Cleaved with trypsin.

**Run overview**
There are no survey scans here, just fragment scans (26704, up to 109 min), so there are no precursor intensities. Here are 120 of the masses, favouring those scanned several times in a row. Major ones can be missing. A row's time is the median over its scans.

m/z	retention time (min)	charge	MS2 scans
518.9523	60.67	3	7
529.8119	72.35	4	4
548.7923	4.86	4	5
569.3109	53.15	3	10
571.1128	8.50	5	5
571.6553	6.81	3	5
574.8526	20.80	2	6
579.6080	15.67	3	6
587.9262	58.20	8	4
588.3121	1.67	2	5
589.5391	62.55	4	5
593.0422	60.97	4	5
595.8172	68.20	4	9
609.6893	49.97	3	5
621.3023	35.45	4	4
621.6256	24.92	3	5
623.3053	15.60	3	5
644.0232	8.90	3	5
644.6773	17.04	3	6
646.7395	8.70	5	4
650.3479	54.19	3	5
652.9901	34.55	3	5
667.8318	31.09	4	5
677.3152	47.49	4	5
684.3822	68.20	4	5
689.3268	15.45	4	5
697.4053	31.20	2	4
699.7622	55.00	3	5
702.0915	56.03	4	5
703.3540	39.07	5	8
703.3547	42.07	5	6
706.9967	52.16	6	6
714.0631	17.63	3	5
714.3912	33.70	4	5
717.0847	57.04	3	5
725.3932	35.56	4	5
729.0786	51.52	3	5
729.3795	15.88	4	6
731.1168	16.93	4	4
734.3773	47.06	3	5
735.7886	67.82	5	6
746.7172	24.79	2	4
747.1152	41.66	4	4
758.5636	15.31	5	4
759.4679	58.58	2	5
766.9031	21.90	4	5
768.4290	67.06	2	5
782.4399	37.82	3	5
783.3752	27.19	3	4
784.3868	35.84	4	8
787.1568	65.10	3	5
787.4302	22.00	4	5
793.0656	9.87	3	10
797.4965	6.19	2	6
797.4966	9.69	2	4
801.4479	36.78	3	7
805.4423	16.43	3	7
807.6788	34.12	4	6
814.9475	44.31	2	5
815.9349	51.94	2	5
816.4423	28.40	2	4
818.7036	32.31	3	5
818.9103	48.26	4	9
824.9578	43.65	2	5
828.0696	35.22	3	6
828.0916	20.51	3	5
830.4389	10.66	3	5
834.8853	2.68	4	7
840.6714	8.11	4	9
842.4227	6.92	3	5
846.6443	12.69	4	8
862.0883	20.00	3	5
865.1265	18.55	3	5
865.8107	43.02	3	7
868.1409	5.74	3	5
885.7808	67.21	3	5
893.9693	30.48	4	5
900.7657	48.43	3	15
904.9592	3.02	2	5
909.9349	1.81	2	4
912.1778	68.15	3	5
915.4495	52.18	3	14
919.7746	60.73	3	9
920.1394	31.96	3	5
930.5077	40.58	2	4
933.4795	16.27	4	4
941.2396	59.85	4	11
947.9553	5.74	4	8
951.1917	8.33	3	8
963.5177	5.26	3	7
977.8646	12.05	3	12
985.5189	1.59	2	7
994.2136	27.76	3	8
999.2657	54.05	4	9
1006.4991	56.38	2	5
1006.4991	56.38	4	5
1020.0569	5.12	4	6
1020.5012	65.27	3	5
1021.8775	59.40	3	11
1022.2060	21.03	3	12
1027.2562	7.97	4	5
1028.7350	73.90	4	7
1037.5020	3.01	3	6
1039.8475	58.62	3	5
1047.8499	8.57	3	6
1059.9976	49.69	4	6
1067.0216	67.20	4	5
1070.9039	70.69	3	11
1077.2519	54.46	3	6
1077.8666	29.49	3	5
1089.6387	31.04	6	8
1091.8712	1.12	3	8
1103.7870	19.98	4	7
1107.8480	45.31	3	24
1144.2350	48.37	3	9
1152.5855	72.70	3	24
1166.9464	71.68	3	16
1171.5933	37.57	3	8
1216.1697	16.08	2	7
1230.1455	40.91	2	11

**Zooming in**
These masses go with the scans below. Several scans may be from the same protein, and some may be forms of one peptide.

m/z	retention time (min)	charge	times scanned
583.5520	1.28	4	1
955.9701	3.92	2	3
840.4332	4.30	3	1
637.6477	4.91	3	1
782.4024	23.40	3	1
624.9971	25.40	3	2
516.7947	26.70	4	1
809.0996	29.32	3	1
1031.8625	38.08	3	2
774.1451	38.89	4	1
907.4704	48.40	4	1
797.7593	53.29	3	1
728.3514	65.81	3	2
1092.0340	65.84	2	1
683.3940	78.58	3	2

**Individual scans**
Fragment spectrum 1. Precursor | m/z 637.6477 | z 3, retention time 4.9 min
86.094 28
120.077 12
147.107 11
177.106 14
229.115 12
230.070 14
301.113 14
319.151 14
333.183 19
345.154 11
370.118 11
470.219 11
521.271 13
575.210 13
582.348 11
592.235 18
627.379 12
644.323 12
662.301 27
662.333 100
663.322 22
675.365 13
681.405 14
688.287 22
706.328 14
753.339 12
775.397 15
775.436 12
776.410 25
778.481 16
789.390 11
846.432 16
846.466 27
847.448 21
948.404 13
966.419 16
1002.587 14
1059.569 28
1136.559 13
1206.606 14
Peptide call: DNASFGIFGGVAIGGNTWK
Certainty: 99%
Source protein: Hop family outer membrane protein HopE (hopE, A0A0L0Q522)
What each peak is: 86.094 L/I immonium, 120.077 F immonium, 147.107 y(1)+, 230.070 b(2)+, 301.113 b(3)+, 333.183 y(2)+, 370.118 b(4)-H2O+, 521.271 y(11)-H2O++, 575.210 b(6)-NH3+, 592.235 b(6)+, 644.323 y(6)-H2O+, 662.333 y(6)+, 688.287 b(7)-NH3+, 775.397 y(7)+, 846.432 y(8)+, 948.404 b(10)-H2O+, 966.419 b(10)+, 1059.569 y(11)+, 1136.559 b(12)+, 1206.606 y(12)+

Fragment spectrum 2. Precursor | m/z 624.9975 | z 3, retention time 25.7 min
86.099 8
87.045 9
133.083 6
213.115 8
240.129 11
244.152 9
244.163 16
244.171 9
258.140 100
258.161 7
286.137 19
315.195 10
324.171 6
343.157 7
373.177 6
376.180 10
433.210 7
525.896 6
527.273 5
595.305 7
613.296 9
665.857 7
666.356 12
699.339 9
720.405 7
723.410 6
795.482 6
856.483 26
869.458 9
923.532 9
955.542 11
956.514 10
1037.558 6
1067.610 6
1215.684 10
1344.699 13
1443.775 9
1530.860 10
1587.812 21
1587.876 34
Peptide call: [Carbamidomethyl]-DLGSLDFIVHSVAFAPK
Certainty: 50%
Lower-ranked matches: D[Carbamidomethyl]LGSLDFIVHSVAFAPK, 15%; another sequence or form, 35%
Localization is not certain.
Source protein: Enoyl-[acyl-carrier-protein] reductase [NADH] FabI (fabI, O24990), if the peptide is right
What each peak is (top candidate): 244.163 y(2)+, 258.140 a(2)+, 286.137 b(2)+, 315.195 y(3)+, 343.157 b(3)+, 376.180 int LDF, 665.857 y(12)++, 856.483 y(8)+, 955.542 y(9)+, 1215.684 y(11)+, 1443.775 y(13)+, 1530.860 y(14)+, 1587.876 y(15)+

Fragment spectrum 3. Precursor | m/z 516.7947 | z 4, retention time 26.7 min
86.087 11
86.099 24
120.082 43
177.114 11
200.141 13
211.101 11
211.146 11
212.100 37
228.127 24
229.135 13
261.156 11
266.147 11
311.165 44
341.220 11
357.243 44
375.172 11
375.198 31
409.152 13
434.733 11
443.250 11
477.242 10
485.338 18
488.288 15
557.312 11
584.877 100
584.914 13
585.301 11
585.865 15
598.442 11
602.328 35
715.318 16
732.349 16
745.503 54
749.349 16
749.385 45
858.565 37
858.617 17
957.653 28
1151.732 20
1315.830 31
Peptide call: INLFNM[Oxidation]FPNVIFLKPLK
Certainty: 65%
Lower-ranked matches: INLFNM[Oxidation]FPNVIFIKPLK, 35%
Leucine and isoleucine cannot be told apart here.
Source protein: DUF1523 domain-containing protein (C2R72_00290, A0A2T6VYL2)
What each peak is (top candidate): 86.099 L/I immonium, 120.082 F immonium, 200.141 y(5)+++, 211.101 b(2)-NH3+, 211.146 int PL, 212.100 int PN, 228.127 b(2)+, 261.156 int LF, 341.220 b(3)+, 357.243 y(3)+, 375.198 int NLF, 409.152 int FNM[Oxidation], 485.338 y(4)+, 488.288 b(4)+, 584.877 y(10)++, 585.301 b(5)-NH3+, 598.442 y(5)+, 602.328 b(5)+, 732.349 b(6)-NH3+, 745.503 y(6)+, 749.349 b(6)+, 858.565 y(7)+, 957.653 y(8)+, 1151.732 y(10)-NH3+, 1315.830 y(11)+

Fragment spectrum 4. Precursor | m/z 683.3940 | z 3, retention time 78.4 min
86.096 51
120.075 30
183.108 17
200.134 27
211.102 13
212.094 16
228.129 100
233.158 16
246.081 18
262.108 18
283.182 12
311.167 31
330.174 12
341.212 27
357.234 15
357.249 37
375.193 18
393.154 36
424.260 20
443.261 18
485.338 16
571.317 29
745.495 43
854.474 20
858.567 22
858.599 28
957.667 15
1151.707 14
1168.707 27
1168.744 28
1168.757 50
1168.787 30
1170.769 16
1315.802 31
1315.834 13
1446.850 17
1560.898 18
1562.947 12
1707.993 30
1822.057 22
Peptide call: INLFNMFPNVIFLKPLK
Certainty: 65%
Lower-ranked matches: INLFNMFPNVIFIKPLK, 35%
Leucine and isoleucine cannot be told apart here.
Source protein: DUF1523 domain-containing protein (C2R72_00290, A0A2T6VYL2)
What each peak is (top candidate): 86.096 L/I immonium, 200.134 a(2)+, 211.102 b(2)-NH3+, 228.129 b(2)+, 311.167 int PNV, 341.212 b(3)+, 357.249 y(3)+, 393.154 int FNM, 424.260 int PNVI, 485.338 y(4)+, 571.317 int PNVIF, 745.495 y(6)+, 854.474 y(14)++, 858.567 y(7)+, 957.667 y(8)+, 1151.707 y(10)-NH3+, 1168.744 y(10)+, 1315.802 y(11)+, 1446.850 y(12)+, 1560.898 y(13)+, 1707.993 y(14)+

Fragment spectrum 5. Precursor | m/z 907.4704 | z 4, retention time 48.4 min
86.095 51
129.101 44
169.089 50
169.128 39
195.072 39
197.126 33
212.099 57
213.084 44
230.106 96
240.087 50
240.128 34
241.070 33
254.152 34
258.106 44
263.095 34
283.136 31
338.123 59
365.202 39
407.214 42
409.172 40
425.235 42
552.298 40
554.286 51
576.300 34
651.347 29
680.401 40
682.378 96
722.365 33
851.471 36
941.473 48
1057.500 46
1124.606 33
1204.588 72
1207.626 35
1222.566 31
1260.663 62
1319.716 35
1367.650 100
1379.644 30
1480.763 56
Peptide call: QEPAPVVEEKPAIESGTIIASIYFDFDKYEIK
Certainty: 90%
Source protein: Peptidoglycan-binding protein (BIZ48_07135, A0A1Q9JC45)
What each peak is: 86.095 L/I immonium, 129.101 y(1)-H2O+, 197.126 int PV, 230.106 a(2)+, 258.106 b(2)+, 338.123 b(3)-NH3+, 409.172 b(4)-NH3+, 425.235 int PVVE, 552.298 y(4)+, 554.286 b(10)++, 680.401 y(5)+, 682.378 int PVVEEK, 1057.500 y(8)+, 1204.588 b(11)+, 1260.663 y(22)++, 1367.650 y(10)+, 1480.763 y(11)+

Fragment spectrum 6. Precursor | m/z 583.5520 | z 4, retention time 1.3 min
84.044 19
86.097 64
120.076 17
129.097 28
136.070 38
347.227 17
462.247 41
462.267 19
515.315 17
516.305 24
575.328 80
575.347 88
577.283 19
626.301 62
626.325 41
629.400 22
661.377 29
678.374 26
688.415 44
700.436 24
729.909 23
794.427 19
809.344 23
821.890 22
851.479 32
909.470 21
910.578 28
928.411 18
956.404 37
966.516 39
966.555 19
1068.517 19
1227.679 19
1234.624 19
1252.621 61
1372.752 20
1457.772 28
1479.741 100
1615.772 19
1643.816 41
Peptide call: VSLHFTHSINDIDYLLDSLK with an M+1 precursor
Certainty: 85%
Lower-ranked matches: another sequence or form, 15%
Source protein: Aminotransferase (BCM300_01526, A0A238GX37)
What each peak is: 86.097 L/I immonium, 347.227 y(3)+, 462.247 y(4)+, 575.347 y(5)+, 626.301 b(11)++, 688.415 y(6)+, 821.890 b(14)++, 851.479 y(7)+, 909.470 b(8)+, 966.516 y(8)+, 1234.624 b(11)-NH3+, 1479.741 b(13)+

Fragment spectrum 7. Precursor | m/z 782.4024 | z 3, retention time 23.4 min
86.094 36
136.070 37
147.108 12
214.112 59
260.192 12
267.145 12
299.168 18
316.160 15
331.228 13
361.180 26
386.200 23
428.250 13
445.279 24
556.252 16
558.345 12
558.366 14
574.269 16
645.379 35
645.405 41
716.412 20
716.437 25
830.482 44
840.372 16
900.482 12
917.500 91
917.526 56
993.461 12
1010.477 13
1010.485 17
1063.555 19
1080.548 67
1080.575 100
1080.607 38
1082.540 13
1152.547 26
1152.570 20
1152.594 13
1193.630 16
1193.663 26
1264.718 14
Peptide call: VNFFATC[Carbamidomethyl]LGAAIYSNASLNAIK
Certainty: 99%
Source protein: (Fe-S)-binding protein (EC547_03730, A0AB37V004)
What each peak is: 86.094 L/I immonium, 147.108 y(1)+, 214.112 b(2)+, 260.192 y(2)+, 299.168 int LNA, 331.228 y(3)+, 361.180 b(3)+, 386.200 int NASL, 428.250 y(4)-NH3+, 445.279 y(4)+, 558.366 y(5)+, 645.405 y(6)+, 716.437 y(7)+, 830.482 y(8)+, 840.372 b(7)+, 900.482 y(9)-NH3+, 917.500 y(9)+, 993.461 b(9)-NH3+, 1010.477 b(9)+, 1063.555 y(10)-NH3+, 1080.575 y(10)+, 1152.547 b(11)+, 1193.663 y(11)+, 1264.718 y(12)+

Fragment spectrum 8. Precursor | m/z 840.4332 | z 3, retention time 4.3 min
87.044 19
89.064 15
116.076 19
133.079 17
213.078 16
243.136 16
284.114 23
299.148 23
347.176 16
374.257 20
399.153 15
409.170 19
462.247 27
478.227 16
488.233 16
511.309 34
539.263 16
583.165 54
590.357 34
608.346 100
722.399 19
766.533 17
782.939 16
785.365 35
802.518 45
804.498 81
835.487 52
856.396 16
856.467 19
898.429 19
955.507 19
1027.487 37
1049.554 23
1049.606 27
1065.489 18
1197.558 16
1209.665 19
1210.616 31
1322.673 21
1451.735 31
Peptide call: IGPN[Deamidated]ASVSEVLELC[Carbamidomethyl]DVLNPHNLK
Certainty: 30%
Lower-ranked matches: IGPN[Deamidated]ASVSEVLELC[Carbamidomethyl]DVLNPHNIK, 30%; IGPNASVSEVLELC[Carbamidomethyl]DVLNPHNLK with an M+1 precursor, 25%; another sequence or form, 15%
Source protein: Phospho-2-dehydro-3-deoxyheptonate aldolase (DB721_00560, A0A7Z6X8V5)
What each peak is (top candidate): 462.247 int LNPH, 511.309 y(4)+, 608.346 y(5)+, 722.399 y(6)+, 782.939 y(13)++, 835.487 y(7)+, 856.396 b(9)+, 955.507 b(10)+, 1049.554 y(9)+, 1197.558 b(12)+, 1322.673 y(11)+, 1451.735 y(12)+

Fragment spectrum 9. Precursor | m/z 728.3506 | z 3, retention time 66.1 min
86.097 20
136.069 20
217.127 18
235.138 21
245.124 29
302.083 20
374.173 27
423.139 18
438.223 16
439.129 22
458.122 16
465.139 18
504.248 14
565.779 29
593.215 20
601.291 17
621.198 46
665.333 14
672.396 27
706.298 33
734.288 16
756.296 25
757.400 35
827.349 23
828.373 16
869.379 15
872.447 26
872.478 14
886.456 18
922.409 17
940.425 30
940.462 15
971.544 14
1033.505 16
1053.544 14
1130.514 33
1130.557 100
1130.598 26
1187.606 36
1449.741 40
Peptide call: YC[Carbamidomethyl]DFLGAILPFEVGYYQK
Certainty: 99%
Source protein: Lipid-A-disaccharide synthase (lpxB, O25537)
What each peak is: 86.097 L/I immonium, 374.173 int PFE, 423.139 int C[Carbamidomethyl]DF, 438.223 y(3)+, 439.129 b(3)+, 565.779 y(9)++, 601.291 y(4)+, 756.296 b(6)+, 757.400 y(6)+, 827.349 b(7)+, 869.379 y(7)-NH3+, 886.456 y(7)+, 922.409 b(8)-H2O+, 940.425 b(8)+, 1033.505 y(8)+, 1053.544 b(9)+, 1130.557 y(9)+

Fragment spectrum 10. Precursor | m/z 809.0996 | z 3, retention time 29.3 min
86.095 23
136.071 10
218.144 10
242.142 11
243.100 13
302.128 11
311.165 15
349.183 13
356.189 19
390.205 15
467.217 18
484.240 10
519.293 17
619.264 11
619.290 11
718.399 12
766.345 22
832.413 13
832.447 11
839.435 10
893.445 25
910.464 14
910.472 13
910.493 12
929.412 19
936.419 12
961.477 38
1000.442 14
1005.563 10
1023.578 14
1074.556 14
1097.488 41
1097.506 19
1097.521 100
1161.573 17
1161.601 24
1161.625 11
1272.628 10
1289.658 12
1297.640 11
Peptide call: QNIQLNQALIQSLENAQGLMAK
Certainty: 99%
Source protein: Chaperone protein ClpB (clpB, P71404)
What each peak is: 86.095 L/I immonium, 218.144 y(2)+, 243.100 b(2)+, 349.183 y(3)+, 356.189 b(3)+, 467.217 b(4)-NH3+, 484.240 b(4)+, 519.293 y(5)+, 718.399 y(7)+, 832.447 y(8)+, 839.435 b(7)+, 893.445 b(8)-NH3+, 910.472 b(8)+, 961.477 y(9)+, 1005.563 b(9)-H2O+, 1023.578 b(9)+, 1074.556 y(10)+, 1161.601 y(11)+, 1272.628 y(12)-NH3+, 1289.658 y(12)+
Probable co-eluting peptide: LKEDAESYLGESVTEAVITVPAYFNDSQR, charge 4, m/z 808.65; its peaks: 390.205 y(3)+, 766.345 y(6)+, 929.412 y(7)+, 936.419 b(8)+, 1000.442 y(8)+, 1097.506 y(9)+

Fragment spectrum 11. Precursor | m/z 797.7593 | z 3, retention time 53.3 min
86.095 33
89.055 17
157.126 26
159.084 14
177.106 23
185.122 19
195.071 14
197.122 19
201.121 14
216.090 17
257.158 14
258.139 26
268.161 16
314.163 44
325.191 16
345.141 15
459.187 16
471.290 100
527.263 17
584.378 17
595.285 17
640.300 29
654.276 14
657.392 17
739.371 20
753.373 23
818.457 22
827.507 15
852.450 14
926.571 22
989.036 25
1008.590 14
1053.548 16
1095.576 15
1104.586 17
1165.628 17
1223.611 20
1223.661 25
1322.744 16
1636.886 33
Peptide call: ALTENNIAEIVSQWTHIPVQK
Certainty: 90%
Source protein: Chaperone protein ClpB (clpB, P71404)
What each peak is: 86.095 L/I immonium, 185.122 b(2)+, 257.158 y(2)-H2O+, 258.139 y(2)-NH3+, 268.161 b(3)-H2O+, 325.191 int PVQ, 345.141 int TEN, 459.187 int TENN, 471.290 y(4)+, 584.378 y(5)+, 739.371 b(7)-NH3+, 818.457 y(14)++, 989.036 y(17)++, 1008.590 y(8)+, 1053.548 y(18)++, 1095.576 y(19)-NH3++, 1223.661 y(10)+, 1322.744 y(11)+

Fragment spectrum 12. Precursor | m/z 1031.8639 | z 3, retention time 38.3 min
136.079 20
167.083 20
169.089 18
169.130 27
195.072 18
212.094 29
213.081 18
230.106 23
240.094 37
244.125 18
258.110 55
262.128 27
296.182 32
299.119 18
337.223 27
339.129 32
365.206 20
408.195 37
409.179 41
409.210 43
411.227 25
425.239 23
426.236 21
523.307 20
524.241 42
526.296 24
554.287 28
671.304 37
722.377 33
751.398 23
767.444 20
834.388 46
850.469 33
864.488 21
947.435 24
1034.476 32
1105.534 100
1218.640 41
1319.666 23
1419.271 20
Peptide call: QEPAPVVEEKPAIESGTIIASIYFDFDK
Certainty: 90%
Source protein: Peptidoglycan-binding protein (BIZ48_07135, A0A1Q9JC45)
What each peak is: 230.106 a(2)+, 240.094 b(2)-H2O+, 244.125 y(2)-H2O+, 258.110 b(2)+, 408.195 b(4)-H2O+, 409.179 b(4)-NH3+, 409.210 y(3)+, 411.227 int PAIE, 425.239 int PVVE, 426.236 int EKPA, 524.241 y(4)+, 554.287 b(10)++, 671.304 y(5)+, 834.388 y(6)+, 947.435 y(7)+, 1034.476 y(8)+, 1105.534 y(9)+, 1218.640 y(10)+

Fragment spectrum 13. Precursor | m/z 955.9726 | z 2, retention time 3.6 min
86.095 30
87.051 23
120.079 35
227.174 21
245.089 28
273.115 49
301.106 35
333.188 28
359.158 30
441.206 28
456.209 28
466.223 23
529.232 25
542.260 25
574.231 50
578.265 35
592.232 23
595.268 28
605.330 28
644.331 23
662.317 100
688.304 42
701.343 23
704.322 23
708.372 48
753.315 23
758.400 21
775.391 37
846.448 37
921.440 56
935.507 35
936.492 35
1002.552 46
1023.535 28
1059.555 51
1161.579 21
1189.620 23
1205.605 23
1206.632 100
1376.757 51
The same neutral mass as scan 1, in a different charge state. Recurring here: that scan's b(3)+, b(6)+, y(2)+, y(6)+, y(7)+, y(8)+, y(11)+ and y(12)+.
Peptide call: DNASFGIFGGVAIGGNTWK
Certainty: 99%
Source protein: Hop family outer membrane protein HopE (hopE, A0A0L0Q522)
What each peak is: 86.095 L/I immonium, 120.079 F immonium, 273.115 a(3)+, 301.106 b(3)+, 333.188 y(2)+, 574.231 b(6)-H2O+, 592.232 b(6)+, 644.331 y(6)-H2O+, 662.317 y(6)+, 688.304 b(7)-NH3+, 758.400 y(7)-NH3+, 775.391 y(7)+, 846.448 y(8)+, 1002.552 y(10)+, 1059.555 y(11)+, 1189.620 y(12)-NH3+, 1206.632 y(12)+, 1376.757 y(14)+

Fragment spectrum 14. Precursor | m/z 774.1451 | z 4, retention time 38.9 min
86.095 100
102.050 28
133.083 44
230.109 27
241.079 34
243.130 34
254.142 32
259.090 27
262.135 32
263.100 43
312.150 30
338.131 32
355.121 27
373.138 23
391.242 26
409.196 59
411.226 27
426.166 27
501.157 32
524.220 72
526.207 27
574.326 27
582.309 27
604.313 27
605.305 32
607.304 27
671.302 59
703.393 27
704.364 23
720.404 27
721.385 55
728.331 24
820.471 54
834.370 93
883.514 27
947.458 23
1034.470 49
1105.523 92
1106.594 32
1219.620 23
Same neutral mass as scan 12, in a different charge state. The peaks in common include scan 12's y(5)+, y(6)+, y(8)+ and y(9)+.
Peptide call: QEPAPVVEEKPAIESGTIIASIYFDFDK
Certainty: 90%
Source protein: Peptidoglycan-binding protein (BIZ48_07135, A0A1Q9JC45)
What each peak is: 86.095 L/I immonium, 230.109 a(2)+, 241.079 b(2)-NH3+, 243.130 int IE, 259.090 int EE, 262.135 y(2)+, 263.100 int FD, 338.131 b(3)-NH3+, 409.196 y(3)+, 411.226 int PAIE, 426.166 int YFD, 524.220 y(4)+, 604.313 b(6)-H2O+, 605.305 b(6)-NH3+, 671.302 y(5)+, 703.393 b(7)-H2O+, 704.364 b(7)-NH3+, 721.385 b(7)+, 834.370 y(6)+, 947.458 y(7)+, 1034.470 y(8)+, 1105.523 y(9)+

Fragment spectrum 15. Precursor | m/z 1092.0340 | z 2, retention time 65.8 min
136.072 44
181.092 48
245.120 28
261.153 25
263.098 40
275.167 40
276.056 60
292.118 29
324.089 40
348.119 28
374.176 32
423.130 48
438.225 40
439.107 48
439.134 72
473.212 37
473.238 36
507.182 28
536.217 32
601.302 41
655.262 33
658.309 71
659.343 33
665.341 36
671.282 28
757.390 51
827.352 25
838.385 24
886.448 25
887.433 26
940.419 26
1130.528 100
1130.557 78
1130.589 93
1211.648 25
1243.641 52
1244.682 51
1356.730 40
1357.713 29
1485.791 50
Same neutral mass as scan 9, at another charge and at about the same time. Recurring here: that scan's b(3)+, b(7)+, b(8)+, y(3)+, y(4)+, y(6)+, y(7)+ and y(9)+.
Peptide call: YC[Carbamidomethyl]DFLGAILPFEVGYYQK
Certainty: 99%
Source protein: Lipid-A-disaccharide synthase (lpxB, O25537)
What each peak is: 136.072 a(1)+, 275.167 y(2)+, 324.089 b(2)+, 374.176 int PFE, 423.130 int C[Carbamidomethyl]DF, 438.225 y(3)+, 439.134 b(3)+, 473.238 int PFEV, 536.217 int C[Carbamidomethyl]DFL, 601.302 y(4)+, 658.309 y(5)+, 757.390 y(6)+, 827.352 b(7)+, 886.448 y(7)+, 940.419 b(8)+, 1130.557 y(9)+, 1243.641 y(10)+, 1356.730 y(11)+, 1357.713 y(11)+ isotope

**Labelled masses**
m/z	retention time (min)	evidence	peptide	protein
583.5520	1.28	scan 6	VSLHFTHSINDIDYLLDSLK with an M+1 precursor	Aminotransferase (A0A238GX37)
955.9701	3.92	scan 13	DNASFGIFGGVAIGGNTWK	hopE
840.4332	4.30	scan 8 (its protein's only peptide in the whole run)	IGPN[Deamidated]ASVSEVLELC[Carbamidomethyl]DVLNPHNLK (I or L uncertain)	Phospho-2-dehydro-3-deoxyheptonate aldolase (A0A7Z6X8V5) (rests on one peptide)
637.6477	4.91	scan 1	DNASFGIFGGVAIGGNTWK	hopE
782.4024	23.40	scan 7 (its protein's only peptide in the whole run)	VNFFATC[Carbamidomethyl]LGAAIYSNASLNAIK	(Fe-S)-binding protein (A0AB37V004) (rests on one peptide)
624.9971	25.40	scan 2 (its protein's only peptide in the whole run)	[Carbamidomethyl]-DLGSLDFIVHSVAFAPK (uncertain)	fabI, if the peptide is right (rests on one peptide)
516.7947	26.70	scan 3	INLFNM[Oxidation]FPNVIFLKPLK (I or L uncertain)	DUF1523 domain-containing protein (A0A2T6VYL2)
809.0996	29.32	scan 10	QNIQLNQALIQSLENAQGLMAK	clpB
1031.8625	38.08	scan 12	QEPAPVVEEKPAIESGTIIASIYFDFDK	Peptidoglycan-binding protein (A0A1Q9JC45)
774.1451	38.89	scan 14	QEPAPVVEEKPAIESGTIIASIYFDFDK	Peptidoglycan-binding protein (A0A1Q9JC45)
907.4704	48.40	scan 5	QEPAPVVEEKPAIESGTIIASIYFDFDKYEIK	Peptidoglycan-binding protein (A0A1Q9JC45)
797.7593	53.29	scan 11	ALTENNIAEIVSQWTHIPVQK	clpB
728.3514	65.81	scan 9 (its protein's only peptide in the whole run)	YC[Carbamidomethyl]DFLGAILPFEVGYYQK	lpxB (rests on one peptide)
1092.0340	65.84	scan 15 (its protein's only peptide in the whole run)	YC[Carbamidomethyl]DFLGAILPFEVGYYQK	lpxB (rests on one peptide)
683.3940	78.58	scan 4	INLFNMFPNVIFLKPLK (I or L uncertain)	DUF1523 domain-containing protein (A0A2T6VYL2)

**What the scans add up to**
- Scans 5, 12 and 14: 2 peptides of Peptidoglycan-binding protein (BIZ48_07135, A0A1Q9JC45). These scans cover residues 59-90 of its 183 residues.
- Scans 10 and 11: 2 peptides of Chaperone protein ClpB (clpB, P71404). These scans cover residues 81-102 and 530-550 of its 856 residues.